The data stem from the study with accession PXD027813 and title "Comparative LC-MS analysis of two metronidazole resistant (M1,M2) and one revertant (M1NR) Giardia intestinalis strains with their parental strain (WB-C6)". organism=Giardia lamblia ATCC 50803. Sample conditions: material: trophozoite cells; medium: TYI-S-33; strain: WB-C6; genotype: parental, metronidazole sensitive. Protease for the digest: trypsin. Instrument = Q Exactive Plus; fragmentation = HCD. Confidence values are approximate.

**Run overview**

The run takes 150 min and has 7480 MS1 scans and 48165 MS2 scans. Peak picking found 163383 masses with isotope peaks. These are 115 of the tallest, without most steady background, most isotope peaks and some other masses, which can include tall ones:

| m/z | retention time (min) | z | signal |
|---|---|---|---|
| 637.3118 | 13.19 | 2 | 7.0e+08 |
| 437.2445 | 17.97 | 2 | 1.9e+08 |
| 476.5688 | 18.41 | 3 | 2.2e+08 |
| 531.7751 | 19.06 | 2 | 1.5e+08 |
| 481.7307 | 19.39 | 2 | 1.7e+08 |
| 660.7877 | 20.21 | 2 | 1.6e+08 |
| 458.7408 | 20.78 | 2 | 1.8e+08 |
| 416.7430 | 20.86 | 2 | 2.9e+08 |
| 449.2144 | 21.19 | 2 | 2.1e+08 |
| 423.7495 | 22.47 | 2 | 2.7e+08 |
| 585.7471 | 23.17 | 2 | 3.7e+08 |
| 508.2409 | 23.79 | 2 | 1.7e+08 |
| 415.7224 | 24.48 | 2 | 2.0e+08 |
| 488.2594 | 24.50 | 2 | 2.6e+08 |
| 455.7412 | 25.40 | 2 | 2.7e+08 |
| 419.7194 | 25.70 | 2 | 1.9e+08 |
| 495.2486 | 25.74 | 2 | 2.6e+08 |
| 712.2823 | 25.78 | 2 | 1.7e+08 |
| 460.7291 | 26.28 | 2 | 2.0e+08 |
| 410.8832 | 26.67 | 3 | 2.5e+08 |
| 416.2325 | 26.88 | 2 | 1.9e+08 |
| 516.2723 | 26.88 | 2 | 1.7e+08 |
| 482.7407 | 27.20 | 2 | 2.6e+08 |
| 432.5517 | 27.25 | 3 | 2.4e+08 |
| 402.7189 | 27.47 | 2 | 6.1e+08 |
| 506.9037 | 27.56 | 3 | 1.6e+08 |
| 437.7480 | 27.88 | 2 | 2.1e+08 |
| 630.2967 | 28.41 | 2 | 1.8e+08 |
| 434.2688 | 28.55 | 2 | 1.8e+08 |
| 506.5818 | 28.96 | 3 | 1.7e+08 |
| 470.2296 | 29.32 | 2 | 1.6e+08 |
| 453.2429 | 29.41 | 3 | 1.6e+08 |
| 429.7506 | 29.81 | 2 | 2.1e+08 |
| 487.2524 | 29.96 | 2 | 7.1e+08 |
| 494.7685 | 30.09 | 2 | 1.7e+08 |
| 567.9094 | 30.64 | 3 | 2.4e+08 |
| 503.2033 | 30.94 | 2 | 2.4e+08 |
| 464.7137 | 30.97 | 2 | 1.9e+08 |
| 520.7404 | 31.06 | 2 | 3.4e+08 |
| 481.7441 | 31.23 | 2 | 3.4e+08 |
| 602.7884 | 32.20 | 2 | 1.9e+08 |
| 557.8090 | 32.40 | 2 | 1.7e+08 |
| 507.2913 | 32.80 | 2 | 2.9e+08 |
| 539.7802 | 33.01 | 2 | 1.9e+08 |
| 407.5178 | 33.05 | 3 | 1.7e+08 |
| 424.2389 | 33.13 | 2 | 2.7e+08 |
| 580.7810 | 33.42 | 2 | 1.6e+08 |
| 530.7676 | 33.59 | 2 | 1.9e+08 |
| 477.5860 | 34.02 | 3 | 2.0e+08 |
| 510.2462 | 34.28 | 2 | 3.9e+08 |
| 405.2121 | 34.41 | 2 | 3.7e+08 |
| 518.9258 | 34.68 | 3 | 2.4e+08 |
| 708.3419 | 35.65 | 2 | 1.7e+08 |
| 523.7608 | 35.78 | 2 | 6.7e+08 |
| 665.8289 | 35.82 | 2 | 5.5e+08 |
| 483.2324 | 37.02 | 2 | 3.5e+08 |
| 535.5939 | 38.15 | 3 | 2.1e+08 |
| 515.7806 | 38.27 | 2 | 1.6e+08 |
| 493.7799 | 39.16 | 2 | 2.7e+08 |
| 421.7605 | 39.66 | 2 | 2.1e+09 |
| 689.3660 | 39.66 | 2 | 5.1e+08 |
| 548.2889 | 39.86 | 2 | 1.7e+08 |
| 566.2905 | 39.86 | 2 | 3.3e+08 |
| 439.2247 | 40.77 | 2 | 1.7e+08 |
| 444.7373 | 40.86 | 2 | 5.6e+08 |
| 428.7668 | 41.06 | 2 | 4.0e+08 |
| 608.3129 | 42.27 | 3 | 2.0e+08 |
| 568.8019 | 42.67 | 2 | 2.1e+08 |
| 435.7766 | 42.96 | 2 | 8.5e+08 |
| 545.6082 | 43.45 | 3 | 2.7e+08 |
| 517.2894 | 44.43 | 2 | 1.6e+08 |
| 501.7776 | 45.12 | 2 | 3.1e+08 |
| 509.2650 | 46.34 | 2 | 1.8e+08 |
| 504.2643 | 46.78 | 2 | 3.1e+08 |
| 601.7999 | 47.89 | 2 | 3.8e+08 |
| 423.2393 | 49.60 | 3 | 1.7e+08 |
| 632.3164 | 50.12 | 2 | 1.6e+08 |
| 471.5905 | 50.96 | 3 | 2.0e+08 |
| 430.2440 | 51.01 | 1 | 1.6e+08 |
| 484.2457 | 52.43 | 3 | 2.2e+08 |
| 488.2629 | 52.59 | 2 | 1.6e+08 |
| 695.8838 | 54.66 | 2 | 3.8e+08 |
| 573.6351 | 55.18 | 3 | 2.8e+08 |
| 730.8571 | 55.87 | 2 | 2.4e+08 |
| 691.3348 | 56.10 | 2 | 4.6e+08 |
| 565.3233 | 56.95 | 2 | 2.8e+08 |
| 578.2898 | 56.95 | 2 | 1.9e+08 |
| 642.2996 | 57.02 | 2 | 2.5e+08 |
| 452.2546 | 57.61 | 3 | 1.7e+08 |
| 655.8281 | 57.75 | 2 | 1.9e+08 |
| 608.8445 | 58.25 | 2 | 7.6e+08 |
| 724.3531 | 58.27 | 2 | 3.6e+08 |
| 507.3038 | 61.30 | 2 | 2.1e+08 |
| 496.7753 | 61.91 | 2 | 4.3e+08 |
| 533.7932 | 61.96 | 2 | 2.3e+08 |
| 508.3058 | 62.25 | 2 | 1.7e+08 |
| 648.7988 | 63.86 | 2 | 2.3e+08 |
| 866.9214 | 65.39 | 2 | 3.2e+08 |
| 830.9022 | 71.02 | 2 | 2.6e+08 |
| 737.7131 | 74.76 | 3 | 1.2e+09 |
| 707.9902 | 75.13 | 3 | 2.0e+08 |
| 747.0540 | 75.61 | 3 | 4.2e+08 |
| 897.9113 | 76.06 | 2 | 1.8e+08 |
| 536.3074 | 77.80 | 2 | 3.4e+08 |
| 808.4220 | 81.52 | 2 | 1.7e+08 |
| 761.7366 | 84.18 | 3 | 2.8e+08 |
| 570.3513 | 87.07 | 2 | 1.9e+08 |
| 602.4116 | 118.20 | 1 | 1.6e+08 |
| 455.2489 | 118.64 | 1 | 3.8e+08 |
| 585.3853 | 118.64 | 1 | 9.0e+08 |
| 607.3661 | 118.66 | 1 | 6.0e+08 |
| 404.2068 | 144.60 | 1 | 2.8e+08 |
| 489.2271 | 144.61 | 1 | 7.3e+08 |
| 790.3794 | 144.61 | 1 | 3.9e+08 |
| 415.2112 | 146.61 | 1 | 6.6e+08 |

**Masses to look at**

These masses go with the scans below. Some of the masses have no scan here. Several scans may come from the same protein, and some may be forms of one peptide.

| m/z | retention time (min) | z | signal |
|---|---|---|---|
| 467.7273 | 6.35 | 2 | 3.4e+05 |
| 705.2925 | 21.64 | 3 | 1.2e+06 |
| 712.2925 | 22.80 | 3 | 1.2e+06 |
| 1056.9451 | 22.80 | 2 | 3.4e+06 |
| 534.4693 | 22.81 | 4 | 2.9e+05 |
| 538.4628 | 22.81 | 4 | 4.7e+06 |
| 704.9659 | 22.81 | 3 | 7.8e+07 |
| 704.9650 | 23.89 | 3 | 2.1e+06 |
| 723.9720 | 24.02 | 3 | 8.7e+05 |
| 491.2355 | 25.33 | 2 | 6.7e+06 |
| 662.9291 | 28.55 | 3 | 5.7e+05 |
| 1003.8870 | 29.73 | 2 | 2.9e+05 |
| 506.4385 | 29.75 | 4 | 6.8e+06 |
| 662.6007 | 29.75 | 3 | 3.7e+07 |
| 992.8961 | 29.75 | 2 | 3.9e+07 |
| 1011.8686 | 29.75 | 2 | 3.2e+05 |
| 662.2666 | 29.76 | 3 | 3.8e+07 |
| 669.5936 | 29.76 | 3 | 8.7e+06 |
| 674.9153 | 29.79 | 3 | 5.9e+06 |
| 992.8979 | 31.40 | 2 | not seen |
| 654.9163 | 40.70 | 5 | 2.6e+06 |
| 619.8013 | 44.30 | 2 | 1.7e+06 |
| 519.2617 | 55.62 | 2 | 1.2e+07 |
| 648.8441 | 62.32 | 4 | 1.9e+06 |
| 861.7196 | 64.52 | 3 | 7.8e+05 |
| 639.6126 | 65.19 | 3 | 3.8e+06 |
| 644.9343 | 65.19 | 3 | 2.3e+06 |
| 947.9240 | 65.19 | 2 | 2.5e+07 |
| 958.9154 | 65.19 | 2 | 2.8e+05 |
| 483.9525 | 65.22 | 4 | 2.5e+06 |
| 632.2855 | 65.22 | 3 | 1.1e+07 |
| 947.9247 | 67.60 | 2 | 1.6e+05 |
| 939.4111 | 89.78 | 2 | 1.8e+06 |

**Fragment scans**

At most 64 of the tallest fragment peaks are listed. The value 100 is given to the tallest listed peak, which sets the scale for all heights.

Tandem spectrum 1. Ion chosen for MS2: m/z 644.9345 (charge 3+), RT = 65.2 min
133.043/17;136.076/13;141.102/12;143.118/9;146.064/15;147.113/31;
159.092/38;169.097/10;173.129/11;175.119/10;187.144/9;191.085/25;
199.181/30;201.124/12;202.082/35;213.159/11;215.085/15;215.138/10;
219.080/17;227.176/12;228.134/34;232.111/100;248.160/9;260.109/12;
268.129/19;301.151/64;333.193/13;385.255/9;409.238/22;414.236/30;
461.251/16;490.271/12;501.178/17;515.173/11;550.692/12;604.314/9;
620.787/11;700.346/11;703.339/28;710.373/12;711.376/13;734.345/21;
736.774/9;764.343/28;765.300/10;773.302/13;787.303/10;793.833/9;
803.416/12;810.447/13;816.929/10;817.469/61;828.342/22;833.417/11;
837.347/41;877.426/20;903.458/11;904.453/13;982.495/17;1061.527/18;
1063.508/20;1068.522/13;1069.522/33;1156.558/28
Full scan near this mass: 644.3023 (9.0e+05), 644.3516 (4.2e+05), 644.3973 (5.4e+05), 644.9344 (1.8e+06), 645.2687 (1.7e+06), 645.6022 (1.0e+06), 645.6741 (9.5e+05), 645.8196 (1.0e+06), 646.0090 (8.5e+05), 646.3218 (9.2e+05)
Sequence: C[Carbamidomethyl]VSC[Carbamidomethyl]ADGAGLAVGTDGAWK with a calcium ion in place of two protons (+37.947 Da) (unlocalised) - tentative
Ion assignments:
  133.043 a1
  147.113 y1
  159.092 imm. W
  228.134 int. AVG
  232.111 a2
  260.109 b2
  333.193 y2
  461.251 y4
  734.345 y7
  793.833 y16^2
  828.342 y17-H2O^2
  833.417 y8
  837.347 y17^2
  904.453 y9

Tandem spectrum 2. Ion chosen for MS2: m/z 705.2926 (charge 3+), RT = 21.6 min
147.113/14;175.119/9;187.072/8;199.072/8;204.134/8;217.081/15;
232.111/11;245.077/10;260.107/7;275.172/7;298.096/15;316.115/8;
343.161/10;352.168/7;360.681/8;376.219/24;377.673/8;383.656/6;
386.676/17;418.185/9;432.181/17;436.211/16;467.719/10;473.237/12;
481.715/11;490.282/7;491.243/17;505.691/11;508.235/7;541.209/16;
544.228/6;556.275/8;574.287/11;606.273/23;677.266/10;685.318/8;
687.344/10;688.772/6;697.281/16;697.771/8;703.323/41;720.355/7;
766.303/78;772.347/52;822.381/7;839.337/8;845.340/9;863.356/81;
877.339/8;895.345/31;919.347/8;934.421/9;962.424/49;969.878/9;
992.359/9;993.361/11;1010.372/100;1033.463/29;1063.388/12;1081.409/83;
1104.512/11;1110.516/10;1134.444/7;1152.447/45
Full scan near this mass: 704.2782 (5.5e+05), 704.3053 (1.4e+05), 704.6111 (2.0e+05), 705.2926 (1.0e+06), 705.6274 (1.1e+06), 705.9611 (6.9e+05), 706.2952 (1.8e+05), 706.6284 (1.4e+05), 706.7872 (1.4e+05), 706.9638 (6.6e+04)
Sequence: KADGTTEC[Carbamidomethyl]VAAN[Deamidated]EC[Carbamidomethyl]DDTQK - confident
Ion assignments:
  147.113 y1
  187.072 int. AD
  199.072 int. DT-H2O
  217.081 int. DT
  232.111 int. C[Carbamidomethyl]V-CO
  245.077 int. N[Deamidated]E
  260.107 int. C[Carbamidomethyl]V
  275.172 y2
  316.115 int. AN[Deamidated]E
  343.161 b7-H2O^2
  352.168 b7^2
  376.219 y3
  383.656 y6^2
  432.181 b8^2
  473.237 b5
  481.715 b9^2
  491.243 y4
  505.691 y8^2
  541.209 y9^2
  556.275 b6-H2O
  574.287 b6
  606.273 y5
  685.318 b7-H2O
  703.323 b7
  766.303 y6
  845.340 b8-H2O
  863.356 b8
  877.339 y7-H2O
  895.345 y7
  962.424 b9
  992.359 y8-H2O
  993.361 y8-H2O isotope
  1010.372 y8
  1033.463 b10
  1081.409 y9
  1134.444 y10-H2O
  1152.447 y10

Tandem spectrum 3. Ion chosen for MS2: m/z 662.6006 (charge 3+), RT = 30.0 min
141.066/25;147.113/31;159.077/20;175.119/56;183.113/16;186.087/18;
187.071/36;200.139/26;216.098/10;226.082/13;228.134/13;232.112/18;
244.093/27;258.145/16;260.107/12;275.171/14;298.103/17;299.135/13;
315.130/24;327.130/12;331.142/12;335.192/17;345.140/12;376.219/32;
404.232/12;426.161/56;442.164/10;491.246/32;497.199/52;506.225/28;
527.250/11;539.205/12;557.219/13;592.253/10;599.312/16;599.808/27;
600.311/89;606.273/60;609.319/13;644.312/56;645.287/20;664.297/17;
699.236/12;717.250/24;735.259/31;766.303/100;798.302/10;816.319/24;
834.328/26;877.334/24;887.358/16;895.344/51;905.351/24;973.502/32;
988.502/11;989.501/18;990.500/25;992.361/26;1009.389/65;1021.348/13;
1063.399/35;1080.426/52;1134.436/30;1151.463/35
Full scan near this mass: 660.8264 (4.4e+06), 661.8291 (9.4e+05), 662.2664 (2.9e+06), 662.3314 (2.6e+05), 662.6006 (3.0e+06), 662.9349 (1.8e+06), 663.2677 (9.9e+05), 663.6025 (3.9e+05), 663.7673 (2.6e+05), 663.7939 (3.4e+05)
Sequence: ADGTTEC[Carbamidomethyl]VAANEC[Carbamidomethyl]DDTQK at M+1 - confident
Ion assignments:
  147.113 y1
  159.077 a2
  186.087 int. AN
  187.071 b2
  216.098 a3
  226.082 b3-H2O
  232.112 int. C[Carbamidomethyl]V-CO
  244.093 b3
  258.145 y2-NH3
  260.107 int. C[Carbamidomethyl]V
  275.171 y2
  315.130 int. ANE
  327.130 b4-H2O
  331.142 int. C[Carbamidomethyl]VA
  345.140 b4
  376.219 y3
  491.246 y4
  557.219 b6-H2O
  606.273 y5
  717.250 b7-H2O
  735.259 b7
  766.303 y6
  816.319 b8-H2O
  834.328 b8
  877.334 y7-H2O
  887.358 b9-H2O
  895.344 y7
  992.361 y8-NH3
  1009.389 y8
  1063.399 y9-NH3
  1080.426 y9
  1134.436 y10-NH3
  1151.463 y10

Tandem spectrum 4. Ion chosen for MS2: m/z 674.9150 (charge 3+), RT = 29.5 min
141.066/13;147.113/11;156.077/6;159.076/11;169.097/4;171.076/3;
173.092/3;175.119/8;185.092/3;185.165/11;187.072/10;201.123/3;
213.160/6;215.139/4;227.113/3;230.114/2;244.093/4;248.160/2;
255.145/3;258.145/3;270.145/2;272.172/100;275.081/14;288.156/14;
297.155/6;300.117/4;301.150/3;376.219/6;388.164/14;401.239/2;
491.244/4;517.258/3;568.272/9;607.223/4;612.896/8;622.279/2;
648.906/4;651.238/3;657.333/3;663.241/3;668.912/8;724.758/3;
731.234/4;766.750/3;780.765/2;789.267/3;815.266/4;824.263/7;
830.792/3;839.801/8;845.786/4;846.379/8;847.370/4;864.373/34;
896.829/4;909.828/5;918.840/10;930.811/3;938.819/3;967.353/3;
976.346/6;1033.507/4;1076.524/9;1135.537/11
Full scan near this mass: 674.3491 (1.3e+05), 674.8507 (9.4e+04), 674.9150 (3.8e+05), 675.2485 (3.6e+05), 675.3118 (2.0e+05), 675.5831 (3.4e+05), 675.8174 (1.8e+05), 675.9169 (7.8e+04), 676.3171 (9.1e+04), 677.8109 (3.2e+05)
Relative to scan 2, the neutral mass is about 91.13 Da lighter. Recurring here: scan 2's y1, y3 and y4.
Sequence: ADGTTEC[Carbamidomethyl]VAANEC[Carbamidomethyl]DDTQK with a calcium ion in place of two protons (+37.947 Da) (unlocalised) - fairly confident
Ion assignments:
  147.113 y1
  159.076 a2
  187.072 b2
  244.093 b3
  258.145 y2-NH3
  376.219 y3
  491.244 y4
  612.896 y16^3
  651.238 y17^3
  668.912 precursor-H2O^3
  724.758 y12^2
  780.765 y13-NH3^2
  789.267 y13^2
  830.792 y14-H2O^2
  839.801 y14^2
  909.828 y16-H2O^2
  918.840 y16^2
  967.353 y17-H2O^2
  976.346 y17^2

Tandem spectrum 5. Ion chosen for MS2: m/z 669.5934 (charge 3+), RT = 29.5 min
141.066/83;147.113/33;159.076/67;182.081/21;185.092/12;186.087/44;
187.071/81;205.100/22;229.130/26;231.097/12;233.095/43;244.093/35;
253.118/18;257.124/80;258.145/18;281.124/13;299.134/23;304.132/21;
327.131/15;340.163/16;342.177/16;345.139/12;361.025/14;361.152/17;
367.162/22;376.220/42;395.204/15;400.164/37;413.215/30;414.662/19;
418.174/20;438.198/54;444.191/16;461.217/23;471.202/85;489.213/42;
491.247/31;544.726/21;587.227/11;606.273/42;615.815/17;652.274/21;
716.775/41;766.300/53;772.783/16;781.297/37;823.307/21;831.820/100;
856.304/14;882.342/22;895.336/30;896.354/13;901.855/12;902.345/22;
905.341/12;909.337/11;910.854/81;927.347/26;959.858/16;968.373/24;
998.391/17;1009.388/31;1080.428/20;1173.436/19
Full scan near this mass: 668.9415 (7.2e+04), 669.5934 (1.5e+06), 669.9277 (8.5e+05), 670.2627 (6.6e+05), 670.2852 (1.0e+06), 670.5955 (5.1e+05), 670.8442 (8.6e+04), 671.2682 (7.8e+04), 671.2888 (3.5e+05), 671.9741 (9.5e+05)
Sequence: not identified

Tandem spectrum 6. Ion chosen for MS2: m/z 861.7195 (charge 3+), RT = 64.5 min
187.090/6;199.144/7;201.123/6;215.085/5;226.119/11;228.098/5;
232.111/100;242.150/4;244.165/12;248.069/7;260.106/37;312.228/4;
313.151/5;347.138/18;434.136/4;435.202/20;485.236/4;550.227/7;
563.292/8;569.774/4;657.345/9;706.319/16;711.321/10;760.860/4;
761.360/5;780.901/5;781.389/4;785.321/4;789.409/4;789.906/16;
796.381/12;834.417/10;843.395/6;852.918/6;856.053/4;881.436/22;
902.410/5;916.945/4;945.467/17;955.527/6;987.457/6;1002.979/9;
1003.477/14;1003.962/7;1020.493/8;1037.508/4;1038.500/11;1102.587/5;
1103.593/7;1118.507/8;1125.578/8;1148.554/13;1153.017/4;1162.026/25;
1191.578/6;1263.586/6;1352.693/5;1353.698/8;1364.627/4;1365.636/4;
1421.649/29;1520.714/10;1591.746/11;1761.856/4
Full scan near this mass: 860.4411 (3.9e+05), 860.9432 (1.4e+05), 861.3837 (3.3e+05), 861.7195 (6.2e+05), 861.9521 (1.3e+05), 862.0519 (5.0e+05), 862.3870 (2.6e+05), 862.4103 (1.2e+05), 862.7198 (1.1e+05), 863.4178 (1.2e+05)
Sequence: C[Carbamidomethyl]VSC[Carbamidomethyl]ADGAGLAVGTDGAWKGVDGC[Carbamidomethyl]AK at M+1 - confident
Ion assignments:
  201.123 y2-NH3
  232.111 a2
  242.150 int. AGL
  248.069 int. SC[Carbamidomethyl]
  260.106 b2
  347.138 b3
  434.136 int. SC[Carbamidomethyl]AD
  435.202 y4
  550.227 y5
  706.319 y7
  711.321 y14^2
  760.860 y15^2
  761.360 y15^2 isotope
  796.381 y16^2
  834.417 y8
  852.918 y17^2
  881.436 y18^2
  916.945 y19^2
  945.467 y20^2
  1002.979 y21^2
  1003.477 y9-NH3
  1020.493 y9
  1038.500 y22^2
  1118.507 y23^2
  1148.554 y11
  1153.017 y24-H2O^2
  1162.026 y24^2
  1263.586 y12
  1364.627 y13
  1365.636 y13 isotope
  1421.649 y14
  1520.714 y15
  1591.746 y16
  1761.856 y18

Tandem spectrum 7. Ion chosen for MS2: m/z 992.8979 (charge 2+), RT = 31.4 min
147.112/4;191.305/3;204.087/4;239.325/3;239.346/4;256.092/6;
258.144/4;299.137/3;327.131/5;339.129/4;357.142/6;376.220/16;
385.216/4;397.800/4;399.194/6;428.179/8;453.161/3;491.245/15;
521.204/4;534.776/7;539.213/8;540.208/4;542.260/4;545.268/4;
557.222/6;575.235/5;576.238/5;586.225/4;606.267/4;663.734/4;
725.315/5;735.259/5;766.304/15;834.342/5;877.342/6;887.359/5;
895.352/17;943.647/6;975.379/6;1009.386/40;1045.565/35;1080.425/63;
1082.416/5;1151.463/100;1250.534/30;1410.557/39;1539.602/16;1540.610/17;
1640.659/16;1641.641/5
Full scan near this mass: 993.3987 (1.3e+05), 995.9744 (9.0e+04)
Compared with scan 4, the neutral mass is about 37.94 Da lighter. The peaks in common include that scan's y1, y3 and y4.
Sequence: ADGTTEC[Carbamidomethyl]VAANEC[Carbamidomethyl]DDTQK - confident
Ion assignments:
  147.112 y1
  258.144 y2-NH3
  327.131 b4-H2O
  376.220 y3
  428.179 b5-H2O
  491.245 y4
  557.222 b6-H2O
  575.235 b6
  576.238 y10^2
  606.267 y5
  735.259 b7
  766.304 y6
  834.342 b8
  877.342 y7-H2O
  887.359 b9-H2O
  895.352 y7
  1009.386 y8
  1080.425 y9
  1151.463 y10
  1250.534 y11
  1410.557 y12
  1539.602 y13
  1540.610 y13 isotope
  1640.659 y14

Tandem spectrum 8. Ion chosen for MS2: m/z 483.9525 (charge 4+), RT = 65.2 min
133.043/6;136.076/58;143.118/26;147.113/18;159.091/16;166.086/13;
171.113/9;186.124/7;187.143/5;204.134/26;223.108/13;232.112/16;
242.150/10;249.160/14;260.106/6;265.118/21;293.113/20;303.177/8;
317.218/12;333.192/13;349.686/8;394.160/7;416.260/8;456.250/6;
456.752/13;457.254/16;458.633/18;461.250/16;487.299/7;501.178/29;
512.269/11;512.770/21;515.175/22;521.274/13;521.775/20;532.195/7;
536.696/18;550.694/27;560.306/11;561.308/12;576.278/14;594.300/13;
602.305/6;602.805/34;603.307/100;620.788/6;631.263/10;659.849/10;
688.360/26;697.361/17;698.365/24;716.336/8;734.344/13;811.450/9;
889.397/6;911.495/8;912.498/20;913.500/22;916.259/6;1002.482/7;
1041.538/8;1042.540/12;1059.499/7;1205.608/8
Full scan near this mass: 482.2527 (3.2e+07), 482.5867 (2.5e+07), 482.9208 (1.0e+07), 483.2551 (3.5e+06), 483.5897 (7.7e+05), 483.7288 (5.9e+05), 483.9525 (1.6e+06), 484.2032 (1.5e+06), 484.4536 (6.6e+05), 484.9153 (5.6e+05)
Sequence: C[Carbamidomethyl]VSC[Carbamidomethyl]ADGAGLAVGTDGAWK with a calcium ion in place of two protons (+37.947 Da) (unlocalised) - tentative
Ion assignments:
  133.043 a1
  147.113 y1
  159.091 imm. W
  232.112 a2
  260.106 b2
  333.192 y2
  461.250 y4
  576.278 y5
  716.336 y7-H2O
  734.344 y7
  916.259 b9

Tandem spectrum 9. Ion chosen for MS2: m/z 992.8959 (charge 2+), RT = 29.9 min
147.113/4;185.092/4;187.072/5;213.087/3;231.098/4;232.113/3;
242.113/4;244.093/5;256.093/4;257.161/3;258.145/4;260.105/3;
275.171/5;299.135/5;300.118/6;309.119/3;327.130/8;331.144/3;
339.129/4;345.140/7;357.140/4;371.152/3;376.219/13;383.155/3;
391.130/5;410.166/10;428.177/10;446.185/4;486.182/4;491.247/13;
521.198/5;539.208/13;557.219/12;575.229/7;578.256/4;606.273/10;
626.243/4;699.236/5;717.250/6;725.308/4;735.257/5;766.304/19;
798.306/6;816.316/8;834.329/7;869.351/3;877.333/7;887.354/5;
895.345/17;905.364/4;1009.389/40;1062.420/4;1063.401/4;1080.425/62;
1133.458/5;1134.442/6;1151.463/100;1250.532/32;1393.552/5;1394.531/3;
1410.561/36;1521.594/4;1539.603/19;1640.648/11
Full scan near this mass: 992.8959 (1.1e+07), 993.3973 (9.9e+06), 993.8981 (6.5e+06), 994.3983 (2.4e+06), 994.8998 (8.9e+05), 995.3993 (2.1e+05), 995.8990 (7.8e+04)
Same precursor as scan 7. Recurring here: that scan's y7, y8, y9, y10, y11, y12, y13 and y14.
Sequence: ADGTTEC[Carbamidomethyl]VAANEC[Carbamidomethyl]DDTQK - confident
Ion assignments:
  147.113 y1
  187.072 b2
  213.087 int. TE-H2O
  231.098 int. TE
  232.113 int. C[Carbamidomethyl]V-CO
  244.093 b3
  257.161 y2-H2O
  258.145 y2-NH3
  260.105 int. C[Carbamidomethyl]V
  275.171 y2
  327.130 b4-H2O
  331.144 int. C[Carbamidomethyl]VA
  345.140 b4
  376.219 y3
  391.130 int. TEC[Carbamidomethyl]
  428.177 b5-H2O
  446.185 b5
  491.247 y4
  557.219 b6-H2O
  575.229 b6
  606.273 y5
  717.250 b7-H2O
  735.257 b7
  766.304 y6
  816.316 b8-H2O
  834.329 b8
  877.333 y7-H2O
  887.354 b9-H2O
  895.345 y7
  905.364 b9
  1009.389 y8
  1062.420 y9-H2O
  1063.401 y9-NH3
  1080.425 y9
  1133.458 y10-H2O
  1134.442 y10-NH3
  1151.463 y10
  1250.532 y11
  1410.561 y12
  1521.594 y13-H2O
  1539.603 y13
  1640.648 y14

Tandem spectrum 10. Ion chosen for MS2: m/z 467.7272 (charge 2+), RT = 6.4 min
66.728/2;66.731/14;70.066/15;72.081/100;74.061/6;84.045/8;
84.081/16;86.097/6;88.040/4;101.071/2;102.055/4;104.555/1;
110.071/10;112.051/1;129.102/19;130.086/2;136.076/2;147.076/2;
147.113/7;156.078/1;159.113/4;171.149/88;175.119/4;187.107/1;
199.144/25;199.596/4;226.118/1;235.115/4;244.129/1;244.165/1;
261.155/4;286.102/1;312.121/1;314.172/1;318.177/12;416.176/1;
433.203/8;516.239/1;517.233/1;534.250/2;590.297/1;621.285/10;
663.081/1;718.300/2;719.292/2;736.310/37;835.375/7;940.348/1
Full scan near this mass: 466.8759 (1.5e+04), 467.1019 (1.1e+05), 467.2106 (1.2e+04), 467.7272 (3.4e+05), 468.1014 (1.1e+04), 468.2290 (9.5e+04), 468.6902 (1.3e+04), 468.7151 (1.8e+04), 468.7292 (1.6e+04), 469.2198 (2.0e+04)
Sequence: VVDSTN[Deamidated]GNK - confident
Ion assignments:
  72.081 imm. V
  74.061 imm. T
  84.081 imm. K-NH3
  88.040 imm. D
  129.102 y1-H2O
  130.086 y1-NH3
  147.113 y1
  171.149 a2
  199.144 b2
  244.129 y2-NH3
  261.155 y2
  314.172 b3
  318.177 y3
  416.176 y4-NH3
  433.203 y4
  516.239 y5-H2O
  534.250 y5
  621.285 y6
  718.300 y7-H2O
  719.292 y7-NH3
  736.310 y7
  835.375 y8

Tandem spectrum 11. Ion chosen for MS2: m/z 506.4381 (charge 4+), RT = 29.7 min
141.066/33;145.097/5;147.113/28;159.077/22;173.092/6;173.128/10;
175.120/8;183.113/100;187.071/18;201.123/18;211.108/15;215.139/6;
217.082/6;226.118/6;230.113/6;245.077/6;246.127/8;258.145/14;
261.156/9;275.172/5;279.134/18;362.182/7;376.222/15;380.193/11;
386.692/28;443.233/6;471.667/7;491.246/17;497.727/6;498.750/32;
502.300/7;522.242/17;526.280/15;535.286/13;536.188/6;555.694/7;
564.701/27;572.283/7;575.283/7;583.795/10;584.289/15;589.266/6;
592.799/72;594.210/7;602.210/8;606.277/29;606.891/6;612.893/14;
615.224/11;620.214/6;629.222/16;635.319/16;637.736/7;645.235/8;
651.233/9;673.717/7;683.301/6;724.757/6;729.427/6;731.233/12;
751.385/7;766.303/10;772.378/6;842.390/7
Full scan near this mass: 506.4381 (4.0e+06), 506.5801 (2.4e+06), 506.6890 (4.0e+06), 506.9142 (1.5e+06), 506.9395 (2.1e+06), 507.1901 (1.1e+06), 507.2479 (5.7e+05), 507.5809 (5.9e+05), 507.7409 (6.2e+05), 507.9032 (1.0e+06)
Sequence: ADGTTEC[Carbamidomethyl]VAANEC[Carbamidomethyl]DDTQK, carrying a calcium ion in place of two protons (+37.947 Da) at an undetermined site - tentative
Ion assignments:
  147.113 y1
  159.077 a2
  187.071 b2
  246.127 y4^2
  258.145 y2-NH3
  275.172 y2
  376.222 y3
  491.246 y4
  606.277 y5
  724.757 y12^2
  766.303 y6

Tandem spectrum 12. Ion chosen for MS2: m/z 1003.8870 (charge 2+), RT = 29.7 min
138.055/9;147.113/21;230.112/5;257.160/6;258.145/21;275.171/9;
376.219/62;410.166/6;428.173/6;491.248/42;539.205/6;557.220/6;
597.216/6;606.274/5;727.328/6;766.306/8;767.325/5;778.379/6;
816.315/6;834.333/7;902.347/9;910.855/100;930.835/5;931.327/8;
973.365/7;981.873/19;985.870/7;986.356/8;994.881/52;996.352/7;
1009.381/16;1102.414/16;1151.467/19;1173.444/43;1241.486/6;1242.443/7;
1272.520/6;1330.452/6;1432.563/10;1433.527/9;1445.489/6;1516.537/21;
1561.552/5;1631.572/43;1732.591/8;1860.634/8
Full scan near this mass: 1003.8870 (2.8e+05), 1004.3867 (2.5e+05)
Compared with scan 7, the neutral mass is about 21.98 Da heavier. Shared peaks include that scan's b8, y1, y3, y4, y5 and y6. Moved by the same mass: that scan's y9 to 1102.414, y10 to 1173.444, y11 to 1272.520, y12 to 1432.563.
Sequence: ADGTTEC[Carbamidomethyl]VAANEC[Carbamidomethyl]DDTQK, carrying a sodium ion in place of a proton (+21.982 Da) at an undetermined site - fairly confident
Ion assignments:
  147.113 y1
  230.112 int. TQ
  257.160 y2-H2O
  258.145 y2-NH3
  275.171 y2
  376.219 y3
  428.173 b5-H2O
  491.248 y4
  557.220 b6-H2O
  606.274 y5
  766.306 y6
  816.315 b8-H2O
  834.333 b8
  902.347 y16-NH3^2
  910.855 y16^2
  994.881 precursor-H2O^2
  1102.414 y9
  1173.444 y10
  1241.486 b12
  1272.520 y11
  1432.563 y12
  1516.537 b14
  1631.572 b15
  1732.591 b16
  1860.634 b17

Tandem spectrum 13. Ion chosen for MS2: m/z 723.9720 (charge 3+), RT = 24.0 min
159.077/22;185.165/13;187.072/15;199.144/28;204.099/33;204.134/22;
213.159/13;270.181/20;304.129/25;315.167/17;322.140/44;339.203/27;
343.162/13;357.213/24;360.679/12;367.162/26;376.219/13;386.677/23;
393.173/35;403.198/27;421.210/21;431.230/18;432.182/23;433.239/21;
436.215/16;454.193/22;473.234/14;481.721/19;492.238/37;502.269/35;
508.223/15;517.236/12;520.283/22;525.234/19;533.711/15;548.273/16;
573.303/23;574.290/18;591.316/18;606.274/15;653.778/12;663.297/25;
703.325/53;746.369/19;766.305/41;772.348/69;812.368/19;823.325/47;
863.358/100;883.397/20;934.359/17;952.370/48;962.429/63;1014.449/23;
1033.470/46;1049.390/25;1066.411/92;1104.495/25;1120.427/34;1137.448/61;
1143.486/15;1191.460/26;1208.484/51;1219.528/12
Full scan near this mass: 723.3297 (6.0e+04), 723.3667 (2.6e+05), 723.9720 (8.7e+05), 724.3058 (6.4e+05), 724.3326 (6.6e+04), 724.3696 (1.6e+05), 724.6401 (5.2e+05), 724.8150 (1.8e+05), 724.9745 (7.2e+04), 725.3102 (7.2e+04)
Relative to scan 2, this peptide measures about 56.04 Da heavier. Recurring here: scan 2's b6, b7, b8, b8^2, b9, b9^2, b10 and y3. Moved by the same mass, divided by the ion's charge: scan 2's y8 to 1066.411, y8^2 to 533.711, y9 to 1137.448, y10 to 1208.484.
Sequence: KADGTTEC[Carbamidomethyl]VAANEC[Carbamidomethyl]DD[Carbamidomethyl]TQK - tentative; or KADGTTEC[Carbamidomethyl]VAANE[Carbamidomethyl]C[Carbamidomethyl]DDTQK - doubtful; or KADGTTEC[Carbamidomethyl]VAANEC[Carbamidomethyl]D[Carbamidomethyl]DTQK - doubtful
The fragments leave the site open.
Ion assignments (top candidate):
  159.077 int. GT
  187.072 int. AD
  315.167 b3
  343.162 b7-H2O^2
  376.219 y3
  432.182 b8^2
  473.234 b5
  481.721 b9^2
  508.223 b10-H2O^2
  517.236 b10^2
  533.711 y8^2
  548.273 y4
  574.290 b6
  663.297 y5
  703.325 b7
  823.325 y6
  863.358 b8
  934.359 y7-H2O
  952.370 y7
  962.429 b9
  1033.470 b10
  1049.390 y8-NH3
  1066.411 y8
  1104.495 b11
  1120.427 y9-NH3
  1137.448 y9
  1191.460 y10-NH3
  1208.484 y10

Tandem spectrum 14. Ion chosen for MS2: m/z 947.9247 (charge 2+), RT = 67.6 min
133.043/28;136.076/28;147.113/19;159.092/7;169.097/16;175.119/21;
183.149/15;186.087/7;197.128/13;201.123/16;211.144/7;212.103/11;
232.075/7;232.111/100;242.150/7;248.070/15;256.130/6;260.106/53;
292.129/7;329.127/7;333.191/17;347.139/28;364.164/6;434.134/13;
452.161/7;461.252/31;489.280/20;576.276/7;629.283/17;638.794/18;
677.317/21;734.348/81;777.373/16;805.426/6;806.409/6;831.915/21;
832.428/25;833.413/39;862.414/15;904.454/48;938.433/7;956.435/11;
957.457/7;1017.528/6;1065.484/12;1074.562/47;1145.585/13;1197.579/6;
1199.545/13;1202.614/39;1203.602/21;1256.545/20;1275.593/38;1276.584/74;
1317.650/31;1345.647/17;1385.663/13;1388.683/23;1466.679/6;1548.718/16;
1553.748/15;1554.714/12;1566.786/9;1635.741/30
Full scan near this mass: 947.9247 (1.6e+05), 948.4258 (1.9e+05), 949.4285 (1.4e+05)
Sequence: C[Carbamidomethyl]VSC[Carbamidomethyl]ADGAGLAVGTDGAWK - confident
Ion assignments:
  133.043 a1
  147.113 y1
  159.092 imm. W
  186.087 int. GAG
  232.075 int. C[Carbamidomethyl]A
  232.111 a2
  242.150 int. AGL
  248.070 int. SC[Carbamidomethyl]
  260.106 b2
  329.127 b3-H2O
  333.191 y2
  347.139 b3
  434.134 int. SC[Carbamidomethyl]AD
  461.252 y4
  576.276 y5
  677.317 y6
  734.348 y7
  833.413 y8
  904.454 y9
  1017.528 y10
  1074.562 y11
  1145.585 y12
  1202.614 y13
  1317.650 y14
  1388.683 y15
  1548.718 y16
  1635.741 y17

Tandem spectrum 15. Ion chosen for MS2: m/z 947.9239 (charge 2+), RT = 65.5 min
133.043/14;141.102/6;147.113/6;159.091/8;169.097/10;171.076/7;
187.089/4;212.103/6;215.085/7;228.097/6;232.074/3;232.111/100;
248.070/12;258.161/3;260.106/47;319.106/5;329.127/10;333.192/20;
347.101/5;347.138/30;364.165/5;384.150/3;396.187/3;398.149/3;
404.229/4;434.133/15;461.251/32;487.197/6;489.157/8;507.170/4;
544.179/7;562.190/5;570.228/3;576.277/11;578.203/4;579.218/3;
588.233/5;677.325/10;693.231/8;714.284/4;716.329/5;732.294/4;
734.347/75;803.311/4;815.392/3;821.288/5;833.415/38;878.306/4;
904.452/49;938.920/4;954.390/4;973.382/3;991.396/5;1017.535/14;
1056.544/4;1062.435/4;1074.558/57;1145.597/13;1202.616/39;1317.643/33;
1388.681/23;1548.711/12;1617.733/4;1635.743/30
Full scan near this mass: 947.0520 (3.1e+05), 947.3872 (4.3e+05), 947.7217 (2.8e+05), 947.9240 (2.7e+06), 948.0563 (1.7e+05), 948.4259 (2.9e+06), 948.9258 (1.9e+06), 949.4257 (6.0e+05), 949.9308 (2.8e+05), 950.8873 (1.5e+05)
Same precursor as scan 14, but 2 min earlier. The peaks in common include scan 14's y10, y11, y12, y13, y14, y15, y16 and y17.
Sequence: C[Carbamidomethyl]VSC[Carbamidomethyl]ADGAGLAVGTDGAWK - confident
Ion assignments:
  133.043 a1
  147.113 y1
  159.091 imm. W
  232.074 int. C[Carbamidomethyl]A
  232.111 a2
  248.070 int. SC[Carbamidomethyl]
  260.106 b2
  319.106 int. SC[Carbamidomethyl]A
  329.127 b3-H2O
  333.192 y2
  347.101 int. C[Carbamidomethyl]AD
  347.138 b3
  404.229 y3
  434.133 int. SC[Carbamidomethyl]AD
  461.251 y4
  489.157 b4-H2O
  507.170 b4
  576.277 y5
  578.203 b5
  677.325 y6
  693.231 b6
  716.329 y7-H2O
  734.347 y7
  821.288 b8
  833.415 y8
  878.306 b9
  904.452 y9
  938.920 precursor-H2O^2
  973.382 b10-H2O
  991.396 b10
  1017.535 y10
  1056.544 y11-H2O
  1062.435 b11
  1074.558 y11
  1145.597 y12
  1202.616 y13
  1317.643 y14
  1388.681 y15
  1548.711 y16
  1617.733 y17-H2O
  1635.743 y17

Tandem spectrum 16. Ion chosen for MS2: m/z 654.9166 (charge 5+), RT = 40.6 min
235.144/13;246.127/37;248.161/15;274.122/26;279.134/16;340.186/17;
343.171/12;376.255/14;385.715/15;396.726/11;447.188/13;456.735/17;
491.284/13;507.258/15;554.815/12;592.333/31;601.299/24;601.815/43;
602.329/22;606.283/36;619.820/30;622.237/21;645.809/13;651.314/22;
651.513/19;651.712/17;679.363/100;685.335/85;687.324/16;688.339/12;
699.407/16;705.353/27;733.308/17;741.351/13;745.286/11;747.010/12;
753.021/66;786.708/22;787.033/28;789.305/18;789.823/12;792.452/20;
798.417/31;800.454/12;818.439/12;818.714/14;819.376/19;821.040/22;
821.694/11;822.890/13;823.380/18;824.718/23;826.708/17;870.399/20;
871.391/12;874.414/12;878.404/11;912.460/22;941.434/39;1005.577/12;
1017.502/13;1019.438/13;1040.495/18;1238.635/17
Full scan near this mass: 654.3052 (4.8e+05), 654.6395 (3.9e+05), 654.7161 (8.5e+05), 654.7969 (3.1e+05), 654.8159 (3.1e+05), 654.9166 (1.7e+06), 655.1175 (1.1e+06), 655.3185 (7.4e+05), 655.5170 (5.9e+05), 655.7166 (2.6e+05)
Sequence: C[Carbamidomethyl]IKPADINTPTKC[Carbamidomethyl]DEC[Carbamidomethyl]KPGYEISTDKTK at M+1 - fairly confident
Ion assignments:
  246.127 a2
  248.161 y2
  274.122 b2
  340.186 y6^2
  343.171 b6^2
  376.255 y3
  396.726 y7^2
  447.188 int. PGYE
  456.735 b8^2
  491.284 y4
  507.258 b9^2
  592.333 y5
  619.820 y11^2
  651.314 precursor-NH3^5
  651.513 precursor-NH3^5 isotope
  651.712 precursor-NH3^5 2nd isotope
  679.363 y6
  685.335 b6
  753.021 y19^3
  786.708 y20^3
  792.452 y7
  798.417 b7
  824.718 y21^3
  826.708 b21^3
  912.460 b8
  1238.635 y11

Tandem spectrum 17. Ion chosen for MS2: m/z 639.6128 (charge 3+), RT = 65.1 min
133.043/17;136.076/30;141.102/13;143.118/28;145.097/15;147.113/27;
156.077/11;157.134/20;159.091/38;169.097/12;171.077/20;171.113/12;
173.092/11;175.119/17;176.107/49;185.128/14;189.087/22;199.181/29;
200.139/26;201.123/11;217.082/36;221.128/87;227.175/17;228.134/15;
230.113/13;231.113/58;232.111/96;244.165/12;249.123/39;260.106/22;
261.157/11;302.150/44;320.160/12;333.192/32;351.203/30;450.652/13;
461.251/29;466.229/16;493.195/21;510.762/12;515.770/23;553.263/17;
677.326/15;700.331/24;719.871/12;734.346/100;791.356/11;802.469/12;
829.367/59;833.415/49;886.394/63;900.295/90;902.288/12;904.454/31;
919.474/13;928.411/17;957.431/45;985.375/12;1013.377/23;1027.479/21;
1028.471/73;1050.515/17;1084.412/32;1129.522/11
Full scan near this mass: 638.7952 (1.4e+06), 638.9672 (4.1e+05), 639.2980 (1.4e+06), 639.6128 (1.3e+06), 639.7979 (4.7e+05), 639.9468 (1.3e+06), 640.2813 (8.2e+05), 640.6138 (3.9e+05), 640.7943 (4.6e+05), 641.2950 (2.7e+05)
Relative to scan 14, the neutral mass is about 21.98 Da heavier. The peaks in common include scan 14's b2, y1, y2, y4, y6, y7, y8 and y9.
Sequence: C[Carbamidomethyl]VSC[Carbamidomethyl]ADGAGLAVGTDGAWK plus a sodium ion in place of a proton (+21.982 Da), site not determined - fairly confident
Ion assignments:
  133.043 a1
  147.113 y1
  159.091 imm. W
  228.134 int. AVG
  232.111 a2
  260.106 b2
  333.192 y2
  461.251 y4
  677.326 y6
  734.346 y7
  829.367 y17^2
  833.415 y8
  900.295 b9
  904.454 y9
  1013.377 b10
  1084.412 b11

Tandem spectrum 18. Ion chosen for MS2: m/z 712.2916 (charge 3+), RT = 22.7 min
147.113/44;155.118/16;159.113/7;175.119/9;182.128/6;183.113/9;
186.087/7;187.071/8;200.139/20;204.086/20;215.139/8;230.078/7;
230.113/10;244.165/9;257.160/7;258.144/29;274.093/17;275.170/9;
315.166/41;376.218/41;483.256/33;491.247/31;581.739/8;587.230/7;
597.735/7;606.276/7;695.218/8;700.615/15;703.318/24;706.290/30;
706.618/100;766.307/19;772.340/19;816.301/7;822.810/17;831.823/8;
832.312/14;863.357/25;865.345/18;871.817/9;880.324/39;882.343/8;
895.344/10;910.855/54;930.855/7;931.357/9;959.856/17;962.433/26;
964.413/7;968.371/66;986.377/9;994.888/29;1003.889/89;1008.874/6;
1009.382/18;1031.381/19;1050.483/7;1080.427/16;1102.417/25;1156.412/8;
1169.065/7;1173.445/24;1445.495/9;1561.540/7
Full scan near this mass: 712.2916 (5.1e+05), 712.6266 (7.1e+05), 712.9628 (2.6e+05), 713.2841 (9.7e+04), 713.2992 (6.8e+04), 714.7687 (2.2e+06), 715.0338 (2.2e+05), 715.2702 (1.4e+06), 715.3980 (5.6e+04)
Against scan 12, this peptide measures about 128.09 Da heavier. Shared peaks include scan 12's y2, y3, y4, y5, y6, y9, y10 and y16^2. Moved by the same mass: that scan's b8 to 962.433 (b9 here).
Sequence: KADGTTEC[Carbamidomethyl]VAANEC[Carbamidomethyl]DDTQK plus a sodium ion in place of a proton (+21.982 Da), site not determined - fairly confident
Ion assignments:
  147.113 y1
  182.128 b2-H2O
  183.113 b2-NH3
  186.087 int. AN
  187.071 int. AD
  200.139 b2
  230.113 int. TQ
  257.160 y2-H2O
  258.144 y2-NH3
  275.170 y2
  315.166 b3
  376.218 y3
  491.247 y4
  587.230 y10^2
  606.276 y5
  703.318 b7
  706.290 precursor-H2O^3
  706.618 precursor-NH3^3
  766.307 y6
  822.810 b15^2
  831.823 y14^2
  863.357 b8
  871.817 b16-NH3^2
  880.324 b16^2
  882.343 y15^2
  910.855 y16^2
  930.855 b17^2
  931.357 b17^2 isotope
  959.856 y17-NH3^2
  962.433 b9
  968.371 y17^2
  986.377 b18-NH3^2
  994.888 b18^2
  1003.889 y18^2
  1031.381 y8
  1102.417 y9
  1156.412 y10-NH3
  1173.445 y10

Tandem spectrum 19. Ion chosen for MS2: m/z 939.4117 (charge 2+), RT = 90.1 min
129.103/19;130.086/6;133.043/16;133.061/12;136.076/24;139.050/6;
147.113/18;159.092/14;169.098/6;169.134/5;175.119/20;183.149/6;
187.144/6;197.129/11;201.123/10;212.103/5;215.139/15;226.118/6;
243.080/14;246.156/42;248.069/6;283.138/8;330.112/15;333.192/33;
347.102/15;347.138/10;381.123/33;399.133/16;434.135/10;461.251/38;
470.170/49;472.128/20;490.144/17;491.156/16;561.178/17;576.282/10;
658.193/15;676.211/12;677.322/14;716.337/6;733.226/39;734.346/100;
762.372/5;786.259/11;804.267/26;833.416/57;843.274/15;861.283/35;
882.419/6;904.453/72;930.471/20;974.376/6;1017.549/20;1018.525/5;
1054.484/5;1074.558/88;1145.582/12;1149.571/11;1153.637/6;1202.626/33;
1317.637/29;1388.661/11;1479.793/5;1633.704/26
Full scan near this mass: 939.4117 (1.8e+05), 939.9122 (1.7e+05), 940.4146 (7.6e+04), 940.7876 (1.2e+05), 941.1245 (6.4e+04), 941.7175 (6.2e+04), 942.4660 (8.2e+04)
Against scan 15, the neutral mass is about 17.02 Da lighter. Shared peaks include scan 15's y8, y9, y10, y11, y12, y13, y14 and y15. Shifted by that mass: scan 15's b2 to 243.080, b3 to 330.112, b4 to 490.144, b5 to 561.178, b6 to 676.211.
Sequence: C[Pyro-carbamidomethyl]VSC[Carbamidomethyl]ADGAGLAVGTDGAWK - leaning
Ion assignments:
  129.103 y1-H2O
  130.086 y1-NH3
  133.043 imm. C(cam)
  147.113 y1
  159.092 imm. W
  243.080 b2
  248.069 int. SC[Carbamidomethyl]
  330.112 b3
  333.192 y2
  347.102 int. C[Carbamidomethyl]AD
  347.138 int. VSC[Carbamidomethyl]
  434.135 int. SC[Carbamidomethyl]AD
  461.251 y4
  472.128 b4-H2O
  490.144 b4
  561.178 b5
  576.282 y5
  658.193 b6-H2O
  676.211 b6
  677.322 y6
  716.337 y7-H2O
  733.226 b7
  734.346 y7
  786.259 b8-H2O
  804.267 b8
  833.416 y8
  843.274 b9-H2O
  861.283 b9
  904.453 y9
  974.376 b10
  1017.549 y10
  1074.558 y11
  1145.582 y12
  1202.626 y13
  1317.637 y14
  1388.661 y15

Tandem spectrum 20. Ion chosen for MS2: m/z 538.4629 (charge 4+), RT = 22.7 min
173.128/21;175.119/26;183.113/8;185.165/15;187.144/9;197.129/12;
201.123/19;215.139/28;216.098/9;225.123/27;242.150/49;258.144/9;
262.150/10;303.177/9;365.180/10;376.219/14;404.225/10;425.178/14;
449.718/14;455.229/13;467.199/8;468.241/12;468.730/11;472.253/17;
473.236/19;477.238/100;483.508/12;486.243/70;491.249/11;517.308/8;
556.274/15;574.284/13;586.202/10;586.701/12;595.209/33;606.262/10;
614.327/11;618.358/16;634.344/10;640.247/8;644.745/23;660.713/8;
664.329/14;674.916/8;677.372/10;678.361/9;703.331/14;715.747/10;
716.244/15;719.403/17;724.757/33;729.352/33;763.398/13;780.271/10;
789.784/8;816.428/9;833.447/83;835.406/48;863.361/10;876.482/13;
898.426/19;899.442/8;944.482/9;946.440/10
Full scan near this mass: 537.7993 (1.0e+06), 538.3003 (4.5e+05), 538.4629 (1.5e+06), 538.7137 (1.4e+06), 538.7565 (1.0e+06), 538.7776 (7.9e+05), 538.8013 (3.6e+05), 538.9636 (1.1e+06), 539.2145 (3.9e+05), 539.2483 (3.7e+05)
Sequence: KADGTTEC[Carbamidomethyl]VAANEC[Carbamidomethyl]DDTQK, carrying a calcium ion in place of two protons (+37.947 Da) at an undetermined site - tentative
Ion assignments:
  183.113 b2-NH3
  242.150 int. VAA
  258.144 y2-NH3
  376.219 y3
  455.229 b5-H2O
  473.236 b5
  491.249 y4
  556.274 b6-H2O
  574.284 b6
  586.202 y10-H2O^2
  586.701 y10-NH3^2
  595.209 y10^2
  644.745 y11^2
  703.331 b7
  715.747 y12-H2O^2
  716.244 y12-NH3^2
  724.757 y12^2
  780.271 y13-H2O^2
  863.361 b8

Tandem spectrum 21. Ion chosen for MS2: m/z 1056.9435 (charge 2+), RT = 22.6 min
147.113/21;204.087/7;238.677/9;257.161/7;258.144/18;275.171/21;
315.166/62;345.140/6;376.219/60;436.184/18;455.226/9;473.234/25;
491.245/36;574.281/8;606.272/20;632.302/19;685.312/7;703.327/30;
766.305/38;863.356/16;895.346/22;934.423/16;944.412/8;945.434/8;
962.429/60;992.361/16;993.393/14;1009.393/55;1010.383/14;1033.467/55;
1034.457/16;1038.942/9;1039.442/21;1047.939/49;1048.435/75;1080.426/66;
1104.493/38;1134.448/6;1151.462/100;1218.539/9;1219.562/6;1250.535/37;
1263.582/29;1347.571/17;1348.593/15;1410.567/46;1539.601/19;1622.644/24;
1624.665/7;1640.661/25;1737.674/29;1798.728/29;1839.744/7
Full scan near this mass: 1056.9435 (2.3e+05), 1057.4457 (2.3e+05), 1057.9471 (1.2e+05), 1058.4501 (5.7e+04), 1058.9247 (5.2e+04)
Against scan 2, this peptide measures about 0.98 Da lighter. Shared peaks include scan 2's b10, y1, y2, y3, y4, y5, y6 and y7. Shifted by that mass: that scan's y8 to 1009.393, y9 to 1080.426, y10 to 1151.462.
Sequence: KADGTTEC[Carbamidomethyl]VAANEC[Carbamidomethyl]DDTQK - confident
Ion assignments:
  147.113 y1
  257.161 y2-H2O
  258.144 y2-NH3
  275.171 y2
  315.166 b3
  345.140 int. DTQ
  376.219 y3
  455.226 b5-H2O
  473.234 b5
  491.245 y4
  574.281 b6
  606.272 y5
  685.312 b7-H2O
  703.327 b7
  766.305 y6
  863.356 b8
  895.346 y7
  934.423 a9
  944.412 b9-H2O
  962.429 b9
  992.361 y8-NH3
  1009.393 y8
  1033.467 b10
  1047.939 precursor-H2O^2
  1048.435 precursor-NH3^2
  1080.426 y9
  1104.493 b11
  1134.448 y10-NH3
  1151.462 y10
  1218.539 b12
  1250.535 y11
  1347.571 b13
  1410.567 y12
  1539.601 y13
  1622.644 b15
  1640.661 y14
  1737.674 b16
  1798.728 y16

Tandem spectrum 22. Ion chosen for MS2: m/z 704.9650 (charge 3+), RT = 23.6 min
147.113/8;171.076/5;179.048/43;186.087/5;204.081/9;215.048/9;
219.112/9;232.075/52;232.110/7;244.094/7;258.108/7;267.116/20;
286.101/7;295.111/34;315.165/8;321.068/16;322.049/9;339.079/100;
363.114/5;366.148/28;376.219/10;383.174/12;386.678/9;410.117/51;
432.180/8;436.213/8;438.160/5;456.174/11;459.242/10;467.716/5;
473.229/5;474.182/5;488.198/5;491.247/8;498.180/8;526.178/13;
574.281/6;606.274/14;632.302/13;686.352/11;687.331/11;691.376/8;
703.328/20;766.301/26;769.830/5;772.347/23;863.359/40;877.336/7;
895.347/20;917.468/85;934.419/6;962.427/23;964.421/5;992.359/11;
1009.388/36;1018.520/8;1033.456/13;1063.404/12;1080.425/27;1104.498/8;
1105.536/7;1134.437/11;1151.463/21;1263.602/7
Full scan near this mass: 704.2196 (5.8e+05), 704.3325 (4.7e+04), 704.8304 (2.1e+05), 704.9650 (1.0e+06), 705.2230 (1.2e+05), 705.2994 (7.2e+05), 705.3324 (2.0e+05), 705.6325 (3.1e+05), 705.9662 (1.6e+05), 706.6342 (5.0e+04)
Same neutral mass as scan 21, at another charge. Shared peaks include scan 21's y3, y4, y5, y6, y7, y8, y9 and y10.
Sequence: KADGTTEC[Carbamidomethyl]VAANEC[Carbamidomethyl]DDTQK - confident
Ion assignments:
  147.113 y1
  244.094 int. ADG
  315.165 b3
  376.219 y3
  432.180 b8^2
  473.229 b5
  491.247 y4
  574.281 b6
  606.274 y5
  703.328 b7
  766.301 y6
  863.359 b8
  877.336 y7-H2O
  895.347 y7
  962.427 b9
  992.359 y8-NH3
  1009.388 y8
  1033.456 b10
  1063.404 y9-NH3
  1080.425 y9
  1104.498 b11
  1134.437 y10-NH3
  1151.463 y10

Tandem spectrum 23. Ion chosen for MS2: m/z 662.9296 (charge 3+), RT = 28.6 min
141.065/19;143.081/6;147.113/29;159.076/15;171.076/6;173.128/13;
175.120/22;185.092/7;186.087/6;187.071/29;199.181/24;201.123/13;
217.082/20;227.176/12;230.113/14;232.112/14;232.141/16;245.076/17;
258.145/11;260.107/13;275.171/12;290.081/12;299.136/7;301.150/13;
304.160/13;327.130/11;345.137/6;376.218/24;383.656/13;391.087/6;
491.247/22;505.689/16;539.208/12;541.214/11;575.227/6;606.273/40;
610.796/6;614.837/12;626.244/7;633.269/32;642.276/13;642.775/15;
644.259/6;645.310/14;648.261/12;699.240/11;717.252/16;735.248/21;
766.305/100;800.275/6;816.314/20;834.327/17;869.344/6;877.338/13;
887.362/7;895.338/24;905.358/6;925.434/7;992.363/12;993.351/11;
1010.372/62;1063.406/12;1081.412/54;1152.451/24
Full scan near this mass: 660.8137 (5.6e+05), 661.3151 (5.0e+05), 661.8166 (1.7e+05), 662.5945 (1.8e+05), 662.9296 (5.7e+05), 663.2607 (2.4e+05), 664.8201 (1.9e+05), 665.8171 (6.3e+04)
Sequence: ADGTTEC[Carbamidomethyl]VAAN[Deamidated]EC[Carbamidomethyl]DDTQK at M+1 - fairly confident
Ion assignments:
  143.081 int. AA
  147.113 y1
  159.076 a2
  187.071 b2
  217.082 int. DT
  230.113 int. TQ
  232.112 int. C[Carbamidomethyl]V-CO
  245.076 int. N[Deamidated]E
  258.145 y2-NH3
  260.107 int. C[Carbamidomethyl]V
  275.171 y2
  290.081 int. EC[Carbamidomethyl]
  327.130 b4-H2O
  345.137 b4
  376.218 y3
  383.656 y6^2
  491.247 y4
  505.689 y8^2
  541.214 y9^2
  575.227 b6
  606.273 y5
  717.252 b7-H2O
  766.305 y6
  816.314 b8-H2O
  834.327 b8
  877.338 y7-H2O
  887.362 b9-H2O
  895.338 y7
  905.358 b9
  992.363 y8-H2O
  993.351 y8-NH3
  1010.372 y8
  1063.406 y9-H2O
  1081.412 y9
  1152.451 y10

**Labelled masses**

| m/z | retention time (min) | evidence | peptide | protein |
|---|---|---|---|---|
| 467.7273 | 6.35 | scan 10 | VVDSTN[Deamidated]GNK | VSP with INR (A0A644F893) |
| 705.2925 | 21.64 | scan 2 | KADGTTEC[Carbamidomethyl]VAAN[Deamidated]EC[Carbamidomethyl]DDTQK | VSP with INR (A0A644F893) |
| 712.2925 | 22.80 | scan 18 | KADGTTEC[Carbamidomethyl]VAANEC[Carbamidomethyl]DDTQK + a sodium ion in place of a proton (+21.982 Da) (site open) | VSP with INR (A0A644F893) |
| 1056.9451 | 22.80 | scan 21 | KADGTTEC[Carbamidomethyl]VAANEC[Carbamidomethyl]DDTQK | VSP with INR (A0A644F893) |
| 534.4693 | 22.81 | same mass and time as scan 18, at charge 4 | KADGTTEC[Carbamidomethyl]VAANEC[Carbamidomethyl]DDTQK with a sodium ion in place of a proton (+21.982 Da) (unlocalised) | VSP with INR (A0A644F893) |
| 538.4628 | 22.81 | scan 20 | KADGTTEC[Carbamidomethyl]VAANEC[Carbamidomethyl]DDTQK with a calcium ion in place of two protons (+37.947 Da); the site is not settled (only a guess) | VSP with INR (A0A644F893), if the peptide is right |
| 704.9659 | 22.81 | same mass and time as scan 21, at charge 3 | KADGTTEC[Carbamidomethyl]VAANEC[Carbamidomethyl]DDTQK | VSP with INR (A0A644F893) |
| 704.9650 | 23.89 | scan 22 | KADGTTEC[Carbamidomethyl]VAANEC[Carbamidomethyl]DDTQK | VSP with INR (A0A644F893) |
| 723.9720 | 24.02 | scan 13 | KADGTTEC[Carbamidomethyl]VAANEC[Carbamidomethyl]DD[Carbamidomethyl]TQK (uncertain) | VSP with INR (A0A644F893), if the peptide is right |
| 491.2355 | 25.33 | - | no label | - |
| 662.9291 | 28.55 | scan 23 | ADGTTEC[Carbamidomethyl]VAAN[Deamidated]EC[Carbamidomethyl]DDTQK at M+1 | VSP with INR (A0A644F893) |
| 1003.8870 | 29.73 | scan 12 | ADGTTEC[Carbamidomethyl]VAANEC[Carbamidomethyl]DDTQK and a sodium ion in place of a proton (+21.982 Da), position not fixed by the fragments | VSP with INR (A0A644F893) |
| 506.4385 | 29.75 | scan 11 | ADGTTEC[Carbamidomethyl]VAANEC[Carbamidomethyl]DDTQK, carrying a calcium ion in place of two protons (+37.947 Da) at an undetermined site (only a guess) | VSP with INR (A0A644F893), if the peptide is right |
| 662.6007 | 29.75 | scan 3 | ADGTTEC[Carbamidomethyl]VAANEC[Carbamidomethyl]DDTQK at M+1 | VSP with INR (A0A644F893) |
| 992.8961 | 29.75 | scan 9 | ADGTTEC[Carbamidomethyl]VAANEC[Carbamidomethyl]DDTQK | VSP with INR (A0A644F893) |
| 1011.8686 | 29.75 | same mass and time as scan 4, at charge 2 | ADGTTEC[Carbamidomethyl]VAANEC[Carbamidomethyl]DDTQK with a calcium ion in place of two protons (+37.947 Da); the site is not settled | VSP with INR (A0A644F893) |
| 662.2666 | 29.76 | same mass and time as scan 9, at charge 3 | ADGTTEC[Carbamidomethyl]VAANEC[Carbamidomethyl]DDTQK | VSP with INR (A0A644F893) |
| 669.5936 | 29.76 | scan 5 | no label | - |
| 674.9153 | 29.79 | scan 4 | ADGTTEC[Carbamidomethyl]VAANEC[Carbamidomethyl]DDTQK and a calcium ion in place of two protons (+37.947 Da), position not fixed by the fragments | VSP with INR (A0A644F893) |
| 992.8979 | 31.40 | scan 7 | ADGTTEC[Carbamidomethyl]VAANEC[Carbamidomethyl]DDTQK | VSP with INR (A0A644F893) |
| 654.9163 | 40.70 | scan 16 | C[Carbamidomethyl]IKPADINTPTKC[Carbamidomethyl]DEC[Carbamidomethyl]KPGYEISTDKTK at M+1 | VSP with INR (A0A644F893) |
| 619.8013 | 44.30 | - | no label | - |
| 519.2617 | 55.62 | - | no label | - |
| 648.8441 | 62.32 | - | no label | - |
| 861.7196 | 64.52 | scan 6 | C[Carbamidomethyl]VSC[Carbamidomethyl]ADGAGLAVGTDGAWKGVDGC[Carbamidomethyl]AK at M+1 | VSP with INR (A0A644F893) |
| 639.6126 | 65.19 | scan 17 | C[Carbamidomethyl]VSC[Carbamidomethyl]ADGAGLAVGTDGAWK with a sodium ion in place of a proton (+21.982 Da) (unlocalised) | VSP with INR (A0A644F893) |
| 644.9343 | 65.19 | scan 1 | C[Carbamidomethyl]VSC[Carbamidomethyl]ADGAGLAVGTDGAWK with a calcium ion in place of two protons (+37.947 Da) (unlocalised) (only a guess) | VSP with INR (A0A644F893), if the peptide is right |
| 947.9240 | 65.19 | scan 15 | C[Carbamidomethyl]VSC[Carbamidomethyl]ADGAGLAVGTDGAWK | VSP with INR (A0A644F893) |
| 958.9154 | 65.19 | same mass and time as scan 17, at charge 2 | C[Carbamidomethyl]VSC[Carbamidomethyl]ADGAGLAVGTDGAWK + a sodium ion in place of a proton (+21.982 Da) (site open) | VSP with INR (A0A644F893) |
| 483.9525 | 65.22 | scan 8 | C[Carbamidomethyl]VSC[Carbamidomethyl]ADGAGLAVGTDGAWK, carrying a calcium ion in place of two protons (+37.947 Da) at an undetermined site (only a guess) | VSP with INR (A0A644F893), if the peptide is right |
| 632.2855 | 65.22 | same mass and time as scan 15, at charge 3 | C[Carbamidomethyl]VSC[Carbamidomethyl]ADGAGLAVGTDGAWK | VSP with INR (A0A644F893) |
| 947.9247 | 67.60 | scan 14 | C[Carbamidomethyl]VSC[Carbamidomethyl]ADGAGLAVGTDGAWK | VSP with INR (A0A644F893) |
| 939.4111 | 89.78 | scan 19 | C[Pyro-carbamidomethyl]VSC[Carbamidomethyl]ADGAGLAVGTDGAWK (uncertain) | VSP with INR (A0A644F893), if the peptide is right |

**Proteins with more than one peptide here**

- Scans 2, 3, 4, 6, 7, 9, 10, 12, 14, 15, 16, 17, 18, 21, 22 and 23: 6 peptides of VSP with INR (GL50803_0014586, A0A644F893). These scans cover residues 251-269 and 274-336 of its 719 residues. Scans 1, 8, 11, 13, 19 and 20 may belong here too.